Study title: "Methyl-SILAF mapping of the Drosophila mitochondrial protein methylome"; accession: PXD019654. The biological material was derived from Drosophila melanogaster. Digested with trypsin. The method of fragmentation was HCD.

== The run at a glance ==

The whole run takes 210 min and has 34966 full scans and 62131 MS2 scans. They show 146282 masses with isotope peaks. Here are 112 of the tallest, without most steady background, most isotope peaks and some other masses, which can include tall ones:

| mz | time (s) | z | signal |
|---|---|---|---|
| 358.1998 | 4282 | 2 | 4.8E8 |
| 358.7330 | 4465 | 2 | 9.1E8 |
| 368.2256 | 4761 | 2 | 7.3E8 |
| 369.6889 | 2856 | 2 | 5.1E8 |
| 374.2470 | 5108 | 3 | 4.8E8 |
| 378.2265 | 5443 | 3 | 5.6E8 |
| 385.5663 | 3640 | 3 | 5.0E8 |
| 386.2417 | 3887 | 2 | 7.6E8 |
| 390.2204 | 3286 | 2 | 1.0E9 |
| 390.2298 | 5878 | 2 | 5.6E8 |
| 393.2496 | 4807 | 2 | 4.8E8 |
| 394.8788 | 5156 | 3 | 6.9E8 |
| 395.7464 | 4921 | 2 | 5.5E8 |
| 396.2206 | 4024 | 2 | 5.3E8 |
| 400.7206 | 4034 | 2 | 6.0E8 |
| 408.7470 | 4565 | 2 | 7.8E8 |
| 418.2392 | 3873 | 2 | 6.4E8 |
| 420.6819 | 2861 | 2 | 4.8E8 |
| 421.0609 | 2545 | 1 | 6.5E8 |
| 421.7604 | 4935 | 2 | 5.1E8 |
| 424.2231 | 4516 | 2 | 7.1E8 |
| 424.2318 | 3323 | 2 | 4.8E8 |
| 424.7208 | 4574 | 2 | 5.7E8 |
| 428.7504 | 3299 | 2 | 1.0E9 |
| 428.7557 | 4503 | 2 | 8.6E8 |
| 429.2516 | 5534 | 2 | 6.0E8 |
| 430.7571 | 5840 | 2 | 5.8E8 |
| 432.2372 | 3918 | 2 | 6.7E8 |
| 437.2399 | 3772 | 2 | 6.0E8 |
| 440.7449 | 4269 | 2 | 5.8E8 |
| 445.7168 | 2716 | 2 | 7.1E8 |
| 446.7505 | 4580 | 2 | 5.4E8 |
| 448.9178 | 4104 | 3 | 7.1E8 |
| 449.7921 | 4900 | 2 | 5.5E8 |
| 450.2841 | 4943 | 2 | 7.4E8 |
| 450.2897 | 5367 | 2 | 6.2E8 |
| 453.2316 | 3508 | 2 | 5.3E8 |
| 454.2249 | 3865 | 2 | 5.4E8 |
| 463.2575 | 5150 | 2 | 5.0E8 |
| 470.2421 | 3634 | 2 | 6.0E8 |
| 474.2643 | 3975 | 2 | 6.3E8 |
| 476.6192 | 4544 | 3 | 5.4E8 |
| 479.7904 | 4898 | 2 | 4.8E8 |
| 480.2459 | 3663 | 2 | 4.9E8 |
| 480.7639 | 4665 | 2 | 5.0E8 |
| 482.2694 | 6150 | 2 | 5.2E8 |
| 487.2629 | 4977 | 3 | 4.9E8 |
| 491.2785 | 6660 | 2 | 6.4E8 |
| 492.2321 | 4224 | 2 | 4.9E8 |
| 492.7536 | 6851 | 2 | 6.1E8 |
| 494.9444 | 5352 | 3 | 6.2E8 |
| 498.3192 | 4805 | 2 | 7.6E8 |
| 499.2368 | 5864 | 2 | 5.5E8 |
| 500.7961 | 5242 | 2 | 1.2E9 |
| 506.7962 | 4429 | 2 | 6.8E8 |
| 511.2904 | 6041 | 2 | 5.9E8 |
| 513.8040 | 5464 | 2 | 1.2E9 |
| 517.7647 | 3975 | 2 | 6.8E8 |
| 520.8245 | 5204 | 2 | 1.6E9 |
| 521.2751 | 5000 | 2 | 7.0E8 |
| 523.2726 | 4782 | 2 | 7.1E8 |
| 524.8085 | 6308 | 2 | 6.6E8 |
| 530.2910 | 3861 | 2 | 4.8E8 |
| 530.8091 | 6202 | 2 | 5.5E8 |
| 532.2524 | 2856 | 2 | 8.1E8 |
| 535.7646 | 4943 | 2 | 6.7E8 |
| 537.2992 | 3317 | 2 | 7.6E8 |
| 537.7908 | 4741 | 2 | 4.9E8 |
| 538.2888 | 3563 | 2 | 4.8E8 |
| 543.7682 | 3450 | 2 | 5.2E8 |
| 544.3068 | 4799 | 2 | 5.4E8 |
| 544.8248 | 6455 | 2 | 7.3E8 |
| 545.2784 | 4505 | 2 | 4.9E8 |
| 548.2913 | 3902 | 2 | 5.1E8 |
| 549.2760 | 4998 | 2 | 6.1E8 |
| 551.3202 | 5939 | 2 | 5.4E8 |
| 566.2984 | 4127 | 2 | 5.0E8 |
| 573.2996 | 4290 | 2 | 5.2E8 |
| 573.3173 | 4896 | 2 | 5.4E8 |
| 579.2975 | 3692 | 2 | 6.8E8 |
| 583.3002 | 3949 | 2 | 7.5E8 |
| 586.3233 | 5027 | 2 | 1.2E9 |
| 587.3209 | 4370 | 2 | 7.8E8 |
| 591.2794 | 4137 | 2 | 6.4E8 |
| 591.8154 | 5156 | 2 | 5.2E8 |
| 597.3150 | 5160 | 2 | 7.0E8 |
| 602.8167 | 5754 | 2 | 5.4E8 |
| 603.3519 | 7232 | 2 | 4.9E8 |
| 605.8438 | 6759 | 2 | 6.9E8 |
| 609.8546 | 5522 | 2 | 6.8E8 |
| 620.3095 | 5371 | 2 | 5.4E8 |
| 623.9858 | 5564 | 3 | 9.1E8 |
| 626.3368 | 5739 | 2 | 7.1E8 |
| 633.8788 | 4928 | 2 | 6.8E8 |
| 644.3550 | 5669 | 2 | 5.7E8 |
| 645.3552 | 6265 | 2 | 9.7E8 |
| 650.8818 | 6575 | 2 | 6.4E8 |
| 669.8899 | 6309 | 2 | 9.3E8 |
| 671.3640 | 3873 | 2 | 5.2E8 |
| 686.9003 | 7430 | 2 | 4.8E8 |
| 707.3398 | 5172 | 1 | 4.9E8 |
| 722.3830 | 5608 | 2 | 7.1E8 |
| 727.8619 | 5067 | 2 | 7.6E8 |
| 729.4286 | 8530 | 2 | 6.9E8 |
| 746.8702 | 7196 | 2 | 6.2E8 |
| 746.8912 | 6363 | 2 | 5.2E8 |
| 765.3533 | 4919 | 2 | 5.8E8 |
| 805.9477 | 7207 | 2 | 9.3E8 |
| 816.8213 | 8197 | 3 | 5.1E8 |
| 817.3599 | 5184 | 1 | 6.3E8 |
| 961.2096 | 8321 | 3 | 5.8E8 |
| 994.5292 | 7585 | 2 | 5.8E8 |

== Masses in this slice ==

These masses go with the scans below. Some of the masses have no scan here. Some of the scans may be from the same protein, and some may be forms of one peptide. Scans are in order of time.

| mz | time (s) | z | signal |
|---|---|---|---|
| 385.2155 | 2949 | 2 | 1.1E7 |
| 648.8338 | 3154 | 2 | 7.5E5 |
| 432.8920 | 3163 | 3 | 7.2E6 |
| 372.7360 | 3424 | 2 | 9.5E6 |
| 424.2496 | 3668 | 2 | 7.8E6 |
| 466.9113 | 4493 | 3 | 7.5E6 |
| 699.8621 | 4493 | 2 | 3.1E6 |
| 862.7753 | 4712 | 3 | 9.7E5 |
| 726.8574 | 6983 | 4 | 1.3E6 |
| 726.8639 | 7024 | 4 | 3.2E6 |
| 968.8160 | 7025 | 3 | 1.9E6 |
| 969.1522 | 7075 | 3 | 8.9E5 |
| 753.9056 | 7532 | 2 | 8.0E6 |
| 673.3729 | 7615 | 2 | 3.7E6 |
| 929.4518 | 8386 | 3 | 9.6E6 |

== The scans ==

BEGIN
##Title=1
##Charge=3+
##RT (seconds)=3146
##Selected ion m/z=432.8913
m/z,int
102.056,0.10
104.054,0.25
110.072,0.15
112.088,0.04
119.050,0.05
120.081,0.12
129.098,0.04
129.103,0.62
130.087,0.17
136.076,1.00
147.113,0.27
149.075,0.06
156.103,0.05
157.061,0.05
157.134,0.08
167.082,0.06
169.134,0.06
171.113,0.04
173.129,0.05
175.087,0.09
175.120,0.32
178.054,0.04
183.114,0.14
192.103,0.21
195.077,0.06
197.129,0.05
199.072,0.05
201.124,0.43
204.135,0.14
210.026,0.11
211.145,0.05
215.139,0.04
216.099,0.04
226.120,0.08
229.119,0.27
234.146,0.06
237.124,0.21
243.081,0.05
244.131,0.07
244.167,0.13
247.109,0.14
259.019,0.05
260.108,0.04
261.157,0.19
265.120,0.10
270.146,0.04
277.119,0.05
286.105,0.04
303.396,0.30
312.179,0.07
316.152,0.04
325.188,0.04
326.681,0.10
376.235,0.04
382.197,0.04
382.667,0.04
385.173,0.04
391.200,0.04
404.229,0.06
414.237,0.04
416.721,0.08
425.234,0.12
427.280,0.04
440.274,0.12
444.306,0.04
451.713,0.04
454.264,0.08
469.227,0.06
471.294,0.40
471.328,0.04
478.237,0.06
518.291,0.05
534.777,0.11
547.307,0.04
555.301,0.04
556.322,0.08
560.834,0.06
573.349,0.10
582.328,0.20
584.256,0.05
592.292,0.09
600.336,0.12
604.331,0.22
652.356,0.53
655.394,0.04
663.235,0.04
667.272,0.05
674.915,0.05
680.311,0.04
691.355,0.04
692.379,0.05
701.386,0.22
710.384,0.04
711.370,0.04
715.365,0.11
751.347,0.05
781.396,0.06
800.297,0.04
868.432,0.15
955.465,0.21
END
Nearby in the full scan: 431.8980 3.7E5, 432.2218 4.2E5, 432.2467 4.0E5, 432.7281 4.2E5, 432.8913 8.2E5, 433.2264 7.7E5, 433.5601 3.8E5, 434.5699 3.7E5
Peak labels: 102.056 is Imm-E | 110.072 is Imm-H | 112.088 is Imm-R-NH3 | 175.120 is y1 | 201.124 is a2 | 229.119 is b2 | 312.179 is y2 | 316.152 is internal-DLS | 326.681 is y5(2+) | 382.197 is y6-H2O(2+) | 391.200 is y6(2+) | 440.274 is y3 | 469.227 is y8-H2O(2+) | 478.237 is y8(2+) | 534.777 is y9(2+) | 555.301 is y4 | 592.292 is y10(2+) | 652.356 is y5 | 781.396 is y6 | 868.432 is y7 | 955.465 is y8
Ranked matches: {"IDLSSEPDKHR": "99%"}
From: FI04487p (Kyat, Q8SXC2)

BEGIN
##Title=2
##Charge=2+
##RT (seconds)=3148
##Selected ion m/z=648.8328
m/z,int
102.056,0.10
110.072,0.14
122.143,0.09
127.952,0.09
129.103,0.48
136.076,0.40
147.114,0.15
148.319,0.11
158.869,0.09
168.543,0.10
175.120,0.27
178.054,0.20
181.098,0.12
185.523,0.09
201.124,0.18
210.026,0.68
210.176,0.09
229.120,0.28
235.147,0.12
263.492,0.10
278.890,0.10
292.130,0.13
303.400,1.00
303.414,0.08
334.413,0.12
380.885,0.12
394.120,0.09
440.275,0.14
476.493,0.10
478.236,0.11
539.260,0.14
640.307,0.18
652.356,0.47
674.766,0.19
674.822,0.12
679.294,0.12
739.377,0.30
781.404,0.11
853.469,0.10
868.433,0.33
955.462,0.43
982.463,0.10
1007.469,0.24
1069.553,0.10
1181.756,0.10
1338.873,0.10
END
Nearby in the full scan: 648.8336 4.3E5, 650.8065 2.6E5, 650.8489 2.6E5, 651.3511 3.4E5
The same neutral mass as scan 1, in a different charge state and at about the same time. The peaks in common include that scan's b2, y1, y3, y5, y6, y7, y8 and y8(2+).
Peak labels: 102.056 is Imm-E | 110.072 is Imm-H | 175.120 is y1 | 201.124 is a2 | 229.120 is b2 | 440.275 is y3 | 478.236 is y8(2+) | 652.356 is y5 | 781.404 is y6 | 868.433 is y7 | 955.462 is y8
Ranked matches: {"IDLSSEPDKHR": "99%"}
From: FI04487p (Kyat, Q8SXC2)

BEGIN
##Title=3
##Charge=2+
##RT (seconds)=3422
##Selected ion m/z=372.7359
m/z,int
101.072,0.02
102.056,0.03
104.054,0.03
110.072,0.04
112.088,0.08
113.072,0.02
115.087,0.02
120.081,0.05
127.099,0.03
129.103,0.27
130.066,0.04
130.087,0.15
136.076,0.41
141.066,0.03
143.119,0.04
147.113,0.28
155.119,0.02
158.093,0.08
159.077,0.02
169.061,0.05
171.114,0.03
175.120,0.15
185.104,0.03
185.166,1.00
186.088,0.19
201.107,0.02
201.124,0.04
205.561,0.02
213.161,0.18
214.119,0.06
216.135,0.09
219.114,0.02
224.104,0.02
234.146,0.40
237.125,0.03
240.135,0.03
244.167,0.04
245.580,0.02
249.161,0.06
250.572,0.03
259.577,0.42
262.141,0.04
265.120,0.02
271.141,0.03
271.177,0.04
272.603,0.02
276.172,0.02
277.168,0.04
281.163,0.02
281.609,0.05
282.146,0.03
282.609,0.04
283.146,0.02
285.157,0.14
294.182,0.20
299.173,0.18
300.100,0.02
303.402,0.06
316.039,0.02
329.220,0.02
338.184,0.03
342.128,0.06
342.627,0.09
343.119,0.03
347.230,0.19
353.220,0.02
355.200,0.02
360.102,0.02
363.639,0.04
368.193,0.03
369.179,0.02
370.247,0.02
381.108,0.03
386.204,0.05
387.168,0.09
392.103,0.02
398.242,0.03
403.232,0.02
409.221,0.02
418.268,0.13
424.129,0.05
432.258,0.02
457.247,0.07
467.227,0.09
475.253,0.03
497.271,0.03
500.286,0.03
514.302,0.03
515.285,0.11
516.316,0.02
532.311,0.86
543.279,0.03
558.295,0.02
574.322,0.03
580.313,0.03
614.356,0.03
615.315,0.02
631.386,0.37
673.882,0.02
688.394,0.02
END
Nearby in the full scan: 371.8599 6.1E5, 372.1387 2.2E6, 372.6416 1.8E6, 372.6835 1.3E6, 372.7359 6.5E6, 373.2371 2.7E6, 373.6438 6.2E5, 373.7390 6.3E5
Peak labels: 129.103 is y1-H2O | 130.087 is y1-NH3 | 147.113 is y1 | 158.093 is internal-NA-CO | 185.166 is a2 | 186.088 is internal-NA | 201.124 is y4-NH3(2+) | 213.161 is b2 | 214.119 is internal-VN | 216.135 is y2-H2O | 234.146 is y2 | 285.157 is internal-VNA | 299.173 is internal-NAL | 329.220 is y3-H2O | 347.230 is y3 | 370.247 is a4 | 386.204 is internal-NALS | 398.242 is b4 | 418.268 is y4 | 514.302 is y5-H2O | 515.285 is y5-NH3 | 532.311 is y5 | 614.356 is y6-NH3 | 631.386 is y6
Ranked matches: {"LVNALSK": "99%"}
From: FI04487p (Kyat, Q8SXC2)

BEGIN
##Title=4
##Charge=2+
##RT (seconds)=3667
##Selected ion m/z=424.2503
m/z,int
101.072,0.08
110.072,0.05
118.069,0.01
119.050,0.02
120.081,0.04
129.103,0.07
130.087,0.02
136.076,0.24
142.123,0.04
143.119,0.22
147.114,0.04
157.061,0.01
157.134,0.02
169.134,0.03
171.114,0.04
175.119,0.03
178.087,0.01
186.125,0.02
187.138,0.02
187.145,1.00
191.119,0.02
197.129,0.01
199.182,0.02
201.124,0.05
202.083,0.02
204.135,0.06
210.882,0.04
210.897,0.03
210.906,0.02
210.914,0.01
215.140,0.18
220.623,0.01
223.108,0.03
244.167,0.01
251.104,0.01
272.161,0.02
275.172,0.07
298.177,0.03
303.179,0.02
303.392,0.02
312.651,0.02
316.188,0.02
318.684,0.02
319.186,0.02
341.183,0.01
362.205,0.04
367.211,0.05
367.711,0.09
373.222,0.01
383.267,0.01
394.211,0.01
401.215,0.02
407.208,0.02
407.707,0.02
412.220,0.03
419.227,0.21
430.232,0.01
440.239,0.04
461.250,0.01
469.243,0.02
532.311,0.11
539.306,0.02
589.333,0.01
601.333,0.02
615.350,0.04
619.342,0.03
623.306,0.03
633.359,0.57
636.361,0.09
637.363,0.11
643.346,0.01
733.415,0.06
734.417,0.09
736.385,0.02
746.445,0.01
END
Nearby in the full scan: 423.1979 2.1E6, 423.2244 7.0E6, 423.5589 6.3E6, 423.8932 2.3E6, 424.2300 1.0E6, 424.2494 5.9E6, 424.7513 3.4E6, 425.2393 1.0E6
Peak labels: 129.103 is y1-H2O | 130.087 is y1-NH3 | 147.114 is y1 | 186.125 is y2-H2O | 187.145 is a2 | 197.129 is b2-H2O | 204.135 is y2 | 215.140 is b2 | 272.161 is internal-TLG | 275.172 is y3 | 298.177 is b3-H2O | 316.188 is b3 | 362.205 is y4 | 401.215 is y5-H2O | 419.227 is y5 | 532.311 is y6 | 615.350 is y7-H2O | 633.359 is y7 | 746.445 is y8
Ranked matches: {"TITLGSAGK": "99%"}
From: FI04487p (Kyat, Q8SXC2)
Likely co-fragmented peptide: GLYSNPPVHGAR, 3+, precursor 423.22. Ions: 171.114 is b2 | 175.119 is y1 | 303.179 is y3 | 440.239 is y4 | 539.306 is y5 | 636.361 is y6 | 733.415 is y7

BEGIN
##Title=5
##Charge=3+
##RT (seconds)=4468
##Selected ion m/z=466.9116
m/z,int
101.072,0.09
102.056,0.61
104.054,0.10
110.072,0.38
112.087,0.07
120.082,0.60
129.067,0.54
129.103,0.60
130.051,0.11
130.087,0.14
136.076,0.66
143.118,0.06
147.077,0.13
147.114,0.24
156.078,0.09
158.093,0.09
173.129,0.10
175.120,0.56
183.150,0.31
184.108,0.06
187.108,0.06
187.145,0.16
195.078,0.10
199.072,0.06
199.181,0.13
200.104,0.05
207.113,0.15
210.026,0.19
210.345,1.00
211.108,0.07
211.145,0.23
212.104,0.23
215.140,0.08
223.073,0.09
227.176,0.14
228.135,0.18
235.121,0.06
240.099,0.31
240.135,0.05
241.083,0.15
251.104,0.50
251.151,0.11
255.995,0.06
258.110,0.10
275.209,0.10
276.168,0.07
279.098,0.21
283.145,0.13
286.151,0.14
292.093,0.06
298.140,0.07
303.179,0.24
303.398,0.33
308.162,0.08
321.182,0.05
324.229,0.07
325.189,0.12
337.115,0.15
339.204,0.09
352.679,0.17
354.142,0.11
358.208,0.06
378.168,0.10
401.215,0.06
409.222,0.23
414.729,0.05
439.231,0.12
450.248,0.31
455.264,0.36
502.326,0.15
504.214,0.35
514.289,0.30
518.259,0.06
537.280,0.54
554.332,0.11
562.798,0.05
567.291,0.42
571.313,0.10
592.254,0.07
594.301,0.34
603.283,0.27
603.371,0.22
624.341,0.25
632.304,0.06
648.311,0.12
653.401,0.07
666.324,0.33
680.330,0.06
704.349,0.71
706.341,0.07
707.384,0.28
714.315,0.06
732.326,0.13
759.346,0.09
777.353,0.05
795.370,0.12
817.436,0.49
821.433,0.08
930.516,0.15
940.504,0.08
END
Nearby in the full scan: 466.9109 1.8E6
Peak labels: 101.072 is Imm-Q | 102.056 is a1 | 110.072 is Imm-H | 112.087 is Imm-R-NH3 | 136.076 is Imm-Y | 158.093 is y1-NH3 | 175.120 is y1 | 240.099 is b2-H2O | 241.083 is b2-NH3 | 258.110 is b2 | 276.168 is y2 | 324.229 is internal-PLL | 325.189 is internal-NPL | 352.679 is y5(2+) | 354.142 is b3-H2O | 409.222 is y6(2+) | 439.231 is y3 | 514.289 is y8(2+) | 562.798 is y9-NH3(2+) | 567.291 is y4 | 571.313 is y9(2+) | 704.349 is y5 | 817.436 is y6 | 930.516 is y7
Ranked matches: {"EQNPLLHQYTR": "99%"}
From: FI04487p (Kyat, Q8SXC2)

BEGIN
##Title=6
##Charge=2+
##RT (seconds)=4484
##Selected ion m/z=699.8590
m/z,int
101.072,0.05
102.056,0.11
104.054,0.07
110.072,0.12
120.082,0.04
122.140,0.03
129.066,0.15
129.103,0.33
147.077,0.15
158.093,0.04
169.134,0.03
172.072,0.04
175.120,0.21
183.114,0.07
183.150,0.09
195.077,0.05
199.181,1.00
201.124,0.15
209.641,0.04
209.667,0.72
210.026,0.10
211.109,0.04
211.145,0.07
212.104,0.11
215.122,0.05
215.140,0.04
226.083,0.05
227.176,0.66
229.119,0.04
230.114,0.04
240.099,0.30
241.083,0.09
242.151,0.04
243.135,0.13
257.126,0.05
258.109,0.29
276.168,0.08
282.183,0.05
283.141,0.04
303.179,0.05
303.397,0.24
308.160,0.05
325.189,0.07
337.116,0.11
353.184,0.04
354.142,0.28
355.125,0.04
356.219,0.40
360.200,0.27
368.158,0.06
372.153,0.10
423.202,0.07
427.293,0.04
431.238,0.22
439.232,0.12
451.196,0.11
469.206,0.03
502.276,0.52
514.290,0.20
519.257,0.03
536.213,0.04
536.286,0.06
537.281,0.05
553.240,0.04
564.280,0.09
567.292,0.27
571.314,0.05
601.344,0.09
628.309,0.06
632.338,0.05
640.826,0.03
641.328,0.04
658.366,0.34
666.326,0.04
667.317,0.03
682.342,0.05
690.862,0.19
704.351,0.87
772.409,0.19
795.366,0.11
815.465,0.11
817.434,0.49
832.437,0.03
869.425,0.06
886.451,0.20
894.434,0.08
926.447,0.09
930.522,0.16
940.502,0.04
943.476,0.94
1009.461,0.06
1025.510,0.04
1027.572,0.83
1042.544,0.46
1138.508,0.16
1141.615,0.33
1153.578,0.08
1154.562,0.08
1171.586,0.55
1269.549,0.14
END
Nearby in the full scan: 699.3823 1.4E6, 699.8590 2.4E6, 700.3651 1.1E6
The same neutral mass as scan 5, in a different charge state and at about the same time. The peaks in common include scan 5's y2, y3, y4, y5, y6, y7, y8(2+) and y9(2+).
Peak labels: 101.072 is Imm-Q | 102.056 is a1 | 110.072 is Imm-H | 158.093 is y1-NH3 | 175.120 is y1 | 230.114 is a2 | 240.099 is b2-H2O | 241.083 is b2-NH3 | 258.109 is b2 | 276.168 is y2 | 325.189 is internal-NPL | 354.142 is b3-H2O | 355.125 is b3-NH3 | 372.153 is b3 | 439.232 is y3 | 451.196 is b4-H2O | 469.206 is b4 | 514.290 is y8(2+) | 564.280 is b5-H2O | 567.292 is y4 | 571.314 is y9(2+) | 690.862 is precursor-H2O(2+) | 704.351 is y5 | 817.434 is y6 | 832.437 is b7 | 930.522 is y7 | 943.476 is b8-NH3 | 1027.572 is y8 | 1141.615 is y9
Ranked matches: {"EQNPLLHQYTR": "90%"}
From: FI04487p (Kyat, Q8SXC2)

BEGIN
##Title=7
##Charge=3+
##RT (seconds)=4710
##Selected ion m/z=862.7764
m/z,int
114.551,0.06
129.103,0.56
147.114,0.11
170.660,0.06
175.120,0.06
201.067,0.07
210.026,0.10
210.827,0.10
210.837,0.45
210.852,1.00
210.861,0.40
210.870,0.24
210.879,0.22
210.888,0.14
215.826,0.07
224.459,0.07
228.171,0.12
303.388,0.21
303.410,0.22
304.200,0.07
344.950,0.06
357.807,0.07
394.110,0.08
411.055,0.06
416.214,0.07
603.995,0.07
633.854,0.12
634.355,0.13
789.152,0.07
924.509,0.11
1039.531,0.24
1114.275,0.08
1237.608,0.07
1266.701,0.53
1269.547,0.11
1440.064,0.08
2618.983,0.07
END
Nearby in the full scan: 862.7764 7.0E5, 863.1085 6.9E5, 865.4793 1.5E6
Peak labels: nothing assigned
Ranked matches: no peptide assigned

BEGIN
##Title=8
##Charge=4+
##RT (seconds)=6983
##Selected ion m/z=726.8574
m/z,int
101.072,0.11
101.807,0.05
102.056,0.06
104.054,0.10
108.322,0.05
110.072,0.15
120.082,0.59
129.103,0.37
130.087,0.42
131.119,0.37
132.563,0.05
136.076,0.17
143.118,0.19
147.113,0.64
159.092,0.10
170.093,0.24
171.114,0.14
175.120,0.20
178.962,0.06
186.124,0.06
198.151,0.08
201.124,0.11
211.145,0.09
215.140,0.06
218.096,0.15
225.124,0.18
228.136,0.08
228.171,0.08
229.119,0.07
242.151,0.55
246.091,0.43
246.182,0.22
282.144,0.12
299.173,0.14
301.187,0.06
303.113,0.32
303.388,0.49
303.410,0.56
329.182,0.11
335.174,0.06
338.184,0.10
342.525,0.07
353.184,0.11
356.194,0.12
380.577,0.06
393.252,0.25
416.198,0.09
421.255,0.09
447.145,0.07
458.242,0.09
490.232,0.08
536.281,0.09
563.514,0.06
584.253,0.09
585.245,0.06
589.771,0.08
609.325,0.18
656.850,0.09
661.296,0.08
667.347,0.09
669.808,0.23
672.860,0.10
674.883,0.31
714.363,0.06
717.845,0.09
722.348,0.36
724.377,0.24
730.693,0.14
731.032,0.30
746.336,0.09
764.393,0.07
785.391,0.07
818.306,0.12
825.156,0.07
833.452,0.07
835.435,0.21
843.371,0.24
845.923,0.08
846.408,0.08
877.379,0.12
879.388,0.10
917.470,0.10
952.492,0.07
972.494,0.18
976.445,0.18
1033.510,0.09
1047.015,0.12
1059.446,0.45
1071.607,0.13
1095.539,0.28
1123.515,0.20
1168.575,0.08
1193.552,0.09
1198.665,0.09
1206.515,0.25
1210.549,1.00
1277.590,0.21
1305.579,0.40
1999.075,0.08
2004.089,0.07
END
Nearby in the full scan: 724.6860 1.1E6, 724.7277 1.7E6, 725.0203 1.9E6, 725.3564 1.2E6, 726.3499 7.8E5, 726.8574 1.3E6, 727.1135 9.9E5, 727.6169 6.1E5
Peak labels: 101.072 is Imm-Q | 102.056 is Imm-E | 104.054 is Imm-M | 110.072 is Imm-H | 120.082 is Imm-F | 136.076 is Imm-Y | 175.120 is y1 | 218.096 is a2 | 246.091 is b2 | 282.144 is internal-PPS | 299.173 is internal-GLQ | 303.113 is b3 | 353.184 is internal-PPSA | 356.194 is internal-GLQG | 416.198 is b4 | 421.255 is y3 | 536.281 is y4 | 584.253 is b6-NH3 | 714.363 is b7 | 722.348 is y6 | 730.693 is y19(3+) | 731.032 is y19(3+)+i | 835.435 is y7 | 845.923 is y14(2+) | 972.494 is y8 | 1047.015 is y18(2+) | 1095.539 is y19(2+)
Ranked matches: {"NMGLQGIPPSAFYSEPNKHLGEDFVR via the M+1 peak": "70%", "NMGLQ(+0.98)GIPPSAFYSEPNKHLGEDFVR": "15%", "something unlisted": "15%"}
Either deamidation, or the instrument picked a heavier isotope.
From: FI04487p (Kyat, Q8SXC2)

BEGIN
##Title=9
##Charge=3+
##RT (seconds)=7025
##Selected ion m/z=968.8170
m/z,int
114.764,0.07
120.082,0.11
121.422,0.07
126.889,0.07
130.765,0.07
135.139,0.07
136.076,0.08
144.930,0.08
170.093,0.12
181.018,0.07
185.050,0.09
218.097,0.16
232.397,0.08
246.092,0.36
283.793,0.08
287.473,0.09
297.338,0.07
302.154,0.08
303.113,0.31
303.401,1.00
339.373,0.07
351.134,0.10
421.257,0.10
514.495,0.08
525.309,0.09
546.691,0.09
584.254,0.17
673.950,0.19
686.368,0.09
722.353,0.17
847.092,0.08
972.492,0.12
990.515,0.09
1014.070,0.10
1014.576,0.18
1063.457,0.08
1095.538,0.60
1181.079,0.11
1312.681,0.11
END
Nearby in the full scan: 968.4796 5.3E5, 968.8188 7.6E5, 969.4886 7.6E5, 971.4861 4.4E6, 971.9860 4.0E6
Peak labels: 120.082 is Imm-F | 136.076 is Imm-Y | 218.097 is a2 | 246.092 is b2 | 302.154 is internal-MGL | 303.113 is b3 | 421.257 is y3 | 584.254 is b6-NH3 | 722.353 is y6 | 972.492 is y8 | 1095.538 is y19(2+)
Ranked matches: {"NMGLQGIPPSAFYSEPNKHLGEDFVR via the M+1 peak": "60%", "something unlisted": "40%"}
From: FI04487p (Kyat, Q8SXC2), if the peptide is right

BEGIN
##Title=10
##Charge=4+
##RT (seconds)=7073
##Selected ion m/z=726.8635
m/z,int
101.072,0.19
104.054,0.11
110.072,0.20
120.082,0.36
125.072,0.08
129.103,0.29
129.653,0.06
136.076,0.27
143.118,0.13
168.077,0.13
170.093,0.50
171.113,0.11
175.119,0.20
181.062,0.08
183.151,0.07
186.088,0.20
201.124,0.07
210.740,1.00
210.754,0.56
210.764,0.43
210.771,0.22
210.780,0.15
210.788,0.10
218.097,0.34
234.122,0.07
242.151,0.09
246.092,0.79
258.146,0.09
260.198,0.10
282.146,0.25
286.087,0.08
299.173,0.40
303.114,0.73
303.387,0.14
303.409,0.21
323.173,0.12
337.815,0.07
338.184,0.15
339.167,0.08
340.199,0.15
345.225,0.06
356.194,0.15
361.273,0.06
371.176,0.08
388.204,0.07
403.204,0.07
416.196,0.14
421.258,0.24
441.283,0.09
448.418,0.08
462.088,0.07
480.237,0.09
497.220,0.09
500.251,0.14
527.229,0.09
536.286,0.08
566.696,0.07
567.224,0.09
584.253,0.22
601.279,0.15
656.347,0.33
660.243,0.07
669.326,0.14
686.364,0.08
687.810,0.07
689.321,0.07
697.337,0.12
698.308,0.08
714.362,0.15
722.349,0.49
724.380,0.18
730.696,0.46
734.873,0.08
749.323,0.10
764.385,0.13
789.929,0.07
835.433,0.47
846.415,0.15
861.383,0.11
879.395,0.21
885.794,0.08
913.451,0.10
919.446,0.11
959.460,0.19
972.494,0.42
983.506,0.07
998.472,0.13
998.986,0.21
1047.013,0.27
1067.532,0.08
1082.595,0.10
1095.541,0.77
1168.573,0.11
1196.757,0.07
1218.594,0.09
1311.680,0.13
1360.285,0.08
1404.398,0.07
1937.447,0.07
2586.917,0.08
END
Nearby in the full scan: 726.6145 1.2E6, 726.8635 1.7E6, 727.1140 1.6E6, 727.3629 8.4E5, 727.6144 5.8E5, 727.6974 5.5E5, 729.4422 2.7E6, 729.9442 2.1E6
Peak labels: 101.072 is Imm-Q | 104.054 is Imm-M | 110.072 is Imm-H | 120.082 is Imm-F | 136.076 is Imm-Y | 143.118 is internal-GL-CO | 171.113 is internal-GL | 175.119 is y1 | 186.088 is internal-QG | 218.097 is a2 | 242.151 is internal-LQ | 246.092 is b2 | 282.146 is internal-PPS | 286.087 is b3-NH3 | 299.173 is internal-GLQ | 303.114 is b3 | 340.199 is internal-PNK | 356.194 is internal-GLQG | 388.204 is a4 | 416.196 is b4 | 421.258 is y3 | 500.251 is internal-PPSAF | 527.229 is b5-NH3 | 536.286 is y4 | 584.253 is b6-NH3 | 601.279 is b6 | 656.347 is y11(2+) | 686.364 is a7 | 697.337 is b7-NH3 | 714.362 is b7 | 722.349 is y6 | 730.696 is y19(3+) | 764.385 is y13(2+) | 835.433 is y7 | 919.446 is y15(2+) | 972.494 is y8 | 1047.013 is y18(2+) | 1095.541 is y19(2+) | 1311.680 is y11
Ranked matches: {"NMGLQGIPPSAFYSEPNKHLGEDFVR via the M+1 peak": "99%"}
From: FI04487p (Kyat, Q8SXC2)

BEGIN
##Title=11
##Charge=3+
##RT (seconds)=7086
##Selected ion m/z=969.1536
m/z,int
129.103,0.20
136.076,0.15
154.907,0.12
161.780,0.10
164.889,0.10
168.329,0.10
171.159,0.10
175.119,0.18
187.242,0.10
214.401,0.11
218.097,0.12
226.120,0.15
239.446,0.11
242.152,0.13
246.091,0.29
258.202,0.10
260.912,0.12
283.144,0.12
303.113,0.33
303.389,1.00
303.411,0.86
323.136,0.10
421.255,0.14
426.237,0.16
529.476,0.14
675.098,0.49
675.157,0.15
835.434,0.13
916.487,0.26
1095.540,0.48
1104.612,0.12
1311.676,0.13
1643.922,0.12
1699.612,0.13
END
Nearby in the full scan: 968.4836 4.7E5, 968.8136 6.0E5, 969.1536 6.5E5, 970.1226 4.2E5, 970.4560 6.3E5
Peak labels: 136.076 is Imm-Y | 175.119 is y1 | 218.097 is a2 | 246.091 is b2 | 303.113 is b3 | 421.255 is y3 | 835.434 is y7 | 1095.540 is y19(2+) | 1311.676 is y11
Ranked matches: {"NMGLQGIPPSAFYSEPNKHLGEDFVR via the M+2 peak": "90%"}
From: FI04487p (Kyat, Q8SXC2)

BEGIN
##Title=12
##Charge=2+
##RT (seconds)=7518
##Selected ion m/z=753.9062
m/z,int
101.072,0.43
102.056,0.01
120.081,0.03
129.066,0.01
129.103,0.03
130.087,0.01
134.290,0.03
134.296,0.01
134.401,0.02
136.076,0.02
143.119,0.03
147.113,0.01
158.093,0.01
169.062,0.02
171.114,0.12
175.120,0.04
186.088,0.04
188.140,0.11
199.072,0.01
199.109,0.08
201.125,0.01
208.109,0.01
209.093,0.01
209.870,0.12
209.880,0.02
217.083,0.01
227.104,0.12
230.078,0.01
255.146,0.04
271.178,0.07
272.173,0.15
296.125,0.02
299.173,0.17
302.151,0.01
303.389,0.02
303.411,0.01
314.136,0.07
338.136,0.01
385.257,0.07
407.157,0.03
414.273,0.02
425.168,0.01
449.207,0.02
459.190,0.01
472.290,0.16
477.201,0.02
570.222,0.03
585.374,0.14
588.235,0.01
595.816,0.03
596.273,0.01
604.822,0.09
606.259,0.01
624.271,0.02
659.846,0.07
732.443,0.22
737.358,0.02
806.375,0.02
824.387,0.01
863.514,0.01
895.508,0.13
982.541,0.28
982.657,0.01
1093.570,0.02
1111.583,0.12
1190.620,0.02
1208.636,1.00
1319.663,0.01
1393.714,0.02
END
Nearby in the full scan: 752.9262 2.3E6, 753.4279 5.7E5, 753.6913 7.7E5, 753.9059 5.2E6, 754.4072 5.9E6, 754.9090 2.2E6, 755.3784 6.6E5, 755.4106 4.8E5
Peak labels: 101.072 is Imm-Q | 102.056 is Imm-E | 120.081 is Imm-F | 136.076 is Imm-Y | 143.119 is a2 | 158.093 is y1-NH3 | 171.114 is b2 | 175.120 is y1 | 186.088 is internal-GQ | 199.072 is internal-ES-H2O | 199.109 is internal-PE-CO | 201.125 is internal-LS | 209.093 is internal-PE-H2O | 217.083 is internal-ES | 227.104 is internal-PE | 255.146 is y2-NH3 | 271.178 is a3 | 272.173 is y2 | 296.125 is internal-PES-H2O | 299.173 is b3 | 314.136 is internal-PES | 385.257 is y3 | 472.290 is y4 | 477.201 is internal-PESY | 585.374 is y5 | 595.816 is y10-H2O(2+) | 604.822 is y10(2+) | 624.271 is internal-PESYF | 659.846 is y11-H2O(2+) | 732.443 is y6 | 737.358 is internal-PESYFL | 895.508 is y7 | 982.541 is y8 | 1093.570 is y9-H2O | 1111.583 is y9 | 1190.620 is y10-H2O | 1208.636 is y10 | 1319.663 is y11-NH3 | 1393.714 is y12
Ranked matches: {"LGQPESYFLSLPR": "99%"}
From: FI04487p (Kyat, Q8SXC2)

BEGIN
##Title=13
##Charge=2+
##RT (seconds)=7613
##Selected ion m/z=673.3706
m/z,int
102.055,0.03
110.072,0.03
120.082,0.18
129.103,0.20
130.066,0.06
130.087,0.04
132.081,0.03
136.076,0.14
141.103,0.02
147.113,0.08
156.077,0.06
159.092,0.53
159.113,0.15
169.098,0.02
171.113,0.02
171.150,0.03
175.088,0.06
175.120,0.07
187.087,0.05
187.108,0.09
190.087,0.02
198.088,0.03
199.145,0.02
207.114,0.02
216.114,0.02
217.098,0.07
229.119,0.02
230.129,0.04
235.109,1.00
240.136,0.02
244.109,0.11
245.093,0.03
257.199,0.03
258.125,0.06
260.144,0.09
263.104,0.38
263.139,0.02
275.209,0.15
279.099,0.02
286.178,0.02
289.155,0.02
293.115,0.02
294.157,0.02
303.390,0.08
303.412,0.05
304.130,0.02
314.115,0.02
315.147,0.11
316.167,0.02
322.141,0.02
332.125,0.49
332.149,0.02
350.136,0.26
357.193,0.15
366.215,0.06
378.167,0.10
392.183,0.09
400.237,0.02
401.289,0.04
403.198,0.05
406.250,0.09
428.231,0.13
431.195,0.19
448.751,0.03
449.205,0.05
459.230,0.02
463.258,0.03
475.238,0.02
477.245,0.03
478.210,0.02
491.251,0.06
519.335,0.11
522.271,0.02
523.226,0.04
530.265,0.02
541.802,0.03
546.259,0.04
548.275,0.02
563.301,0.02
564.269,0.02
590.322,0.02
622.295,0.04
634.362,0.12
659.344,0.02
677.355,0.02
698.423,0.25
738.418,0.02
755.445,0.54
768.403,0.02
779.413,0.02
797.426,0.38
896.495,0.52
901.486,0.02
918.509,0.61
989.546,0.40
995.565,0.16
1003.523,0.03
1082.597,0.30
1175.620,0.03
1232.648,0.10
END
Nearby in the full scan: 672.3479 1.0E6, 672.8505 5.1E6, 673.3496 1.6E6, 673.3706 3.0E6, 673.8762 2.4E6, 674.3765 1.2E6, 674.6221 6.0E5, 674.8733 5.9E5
Peak labels: 102.055 is Imm-E | 136.076 is Imm-Y | 159.092 is Imm-W | 171.113 is b2 | 175.120 is y1 | 315.147 is internal-GWA | 357.193 is b3 | 400.237 is a4 | 401.289 is y3 | 428.231 is b4 | 478.210 is internal-GWAY | 698.423 is y6 | 738.418 is y7-NH3 | 755.445 is y7 | 901.486 is y8-NH3 | 918.509 is y8 | 989.546 is y9 | 1175.620 is y10 | 1232.648 is y11
Ranked matches: {"IGWAYGPAELIR": "99%"}
From: FI04487p (Kyat, Q8SXC2)
Likely co-fragmented peptide: DFSVVYDLMKK, 2+, precursor 672.85. Ions: 147.113 is y1 | 263.104 is b2 | 275.209 is y2 | 350.136 is b3 | 406.250 is y3 | 449.205 is b4 | 519.335 is y4 | 548.275 is b5 | 634.362 is y5 | 797.426 is y6 | 896.495 is y7 | 995.565 is y8 | 1082.597 is y9

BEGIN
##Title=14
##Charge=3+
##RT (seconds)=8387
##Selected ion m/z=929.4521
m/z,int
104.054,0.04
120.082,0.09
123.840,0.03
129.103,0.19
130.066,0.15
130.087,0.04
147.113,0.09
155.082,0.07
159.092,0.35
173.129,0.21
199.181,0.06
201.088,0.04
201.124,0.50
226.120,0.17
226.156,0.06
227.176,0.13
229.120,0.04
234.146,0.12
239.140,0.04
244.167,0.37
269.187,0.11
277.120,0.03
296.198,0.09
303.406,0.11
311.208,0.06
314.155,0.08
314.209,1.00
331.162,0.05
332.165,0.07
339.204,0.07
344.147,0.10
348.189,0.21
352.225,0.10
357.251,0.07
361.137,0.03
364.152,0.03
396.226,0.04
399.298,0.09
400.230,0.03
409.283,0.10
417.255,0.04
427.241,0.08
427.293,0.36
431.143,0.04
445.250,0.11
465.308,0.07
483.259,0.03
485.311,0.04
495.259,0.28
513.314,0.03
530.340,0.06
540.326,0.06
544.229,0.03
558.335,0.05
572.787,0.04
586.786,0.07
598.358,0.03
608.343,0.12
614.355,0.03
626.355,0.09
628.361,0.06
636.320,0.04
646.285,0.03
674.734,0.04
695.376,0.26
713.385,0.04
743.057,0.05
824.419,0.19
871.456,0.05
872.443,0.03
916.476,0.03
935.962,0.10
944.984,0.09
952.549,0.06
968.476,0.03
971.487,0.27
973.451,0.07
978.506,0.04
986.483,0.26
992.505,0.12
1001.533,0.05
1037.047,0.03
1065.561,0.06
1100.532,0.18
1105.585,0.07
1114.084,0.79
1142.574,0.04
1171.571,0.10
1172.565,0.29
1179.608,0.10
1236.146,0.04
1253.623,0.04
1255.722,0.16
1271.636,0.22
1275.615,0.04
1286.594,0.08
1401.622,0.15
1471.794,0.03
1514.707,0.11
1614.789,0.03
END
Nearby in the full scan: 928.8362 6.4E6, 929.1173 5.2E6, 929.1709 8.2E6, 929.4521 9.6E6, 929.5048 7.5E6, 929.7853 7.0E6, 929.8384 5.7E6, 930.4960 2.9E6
Peak labels: 120.082 is Imm-F | 129.103 is y1-H2O | 130.087 is y1-NH3 | 147.113 is y1 | 159.092 is Imm-W | 234.146 is y2 | 331.162 is y3-NH3 | 344.147 is internal-LDD | 348.189 is y3 | 361.137 is internal-SSAD | 364.152 is internal-FES | 431.143 is internal-DDAE | 495.259 is y4 | 586.786 is b11(2+) | 598.358 is a6 | 608.343 is y5 | 626.355 is b6 | 636.320 is b12(2+) | 695.376 is y6 | 713.385 is b7 | 824.419 is y7 | 871.456 is b9 | 968.476 is b10-H2O | 971.487 is y8 | 986.483 is b10 | 1100.532 is y9 | 1171.571 is y10 | 1172.565 is b11 | 1253.623 is b12-H2O | 1271.636 is b12 | 1286.594 is y11 | 1401.622 is y12 | 1514.707 is y13
Ranked matches: {"KTEGPISSADWVLDDAEFESLFNSK via the M+1 peak": "99%"}
From: FI04487p (Kyat, Q8SXC2)

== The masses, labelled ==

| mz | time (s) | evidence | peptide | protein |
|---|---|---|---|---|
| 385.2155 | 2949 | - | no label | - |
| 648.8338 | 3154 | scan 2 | IDLSSEPDKHR | Kyat |
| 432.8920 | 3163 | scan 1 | IDLSSEPDKHR | Kyat |
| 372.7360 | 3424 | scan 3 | LVNALSK | Kyat |
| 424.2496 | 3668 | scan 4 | TITLGSAGK | Kyat |
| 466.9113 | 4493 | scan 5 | EQNPLLHQYTR | Kyat |
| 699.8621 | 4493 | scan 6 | EQNPLLHQYTR | Kyat |
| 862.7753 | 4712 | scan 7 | no label | - |
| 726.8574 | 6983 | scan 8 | NMGLQGIPPSAFYSEPNKHLGEDFVR via the M+1 peak (uncertain) | Kyat |
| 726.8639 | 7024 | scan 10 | NMGLQGIPPSAFYSEPNKHLGEDFVR via the M+1 peak | Kyat |
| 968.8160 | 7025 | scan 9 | NMGLQGIPPSAFYSEPNKHLGEDFVR via the M+1 peak (uncertain) | Kyat, if the peptide is right |
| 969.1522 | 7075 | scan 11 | NMGLQGIPPSAFYSEPNKHLGEDFVR via the M+2 peak | Kyat |
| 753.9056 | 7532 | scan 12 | LGQPESYFLSLPR | Kyat |
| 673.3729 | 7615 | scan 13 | IGWAYGPAELIR | Kyat |
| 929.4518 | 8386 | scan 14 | KTEGPISSADWVLDDAEFESLFNSK via the M+1 peak | Kyat |

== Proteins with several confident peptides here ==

- Scans 1, 2, 3, 4, 5, 6, 8, 10, 11, 12, 13 and 14: 8 peptides of FI04487p (Kyat, Q8SXC2). These scans cover residues 89-99, 106-112, 182-206, 271-279, 288-299, 331-343, 383-393 and 404-429 of its 450 residues. Scan 9 may belong here too.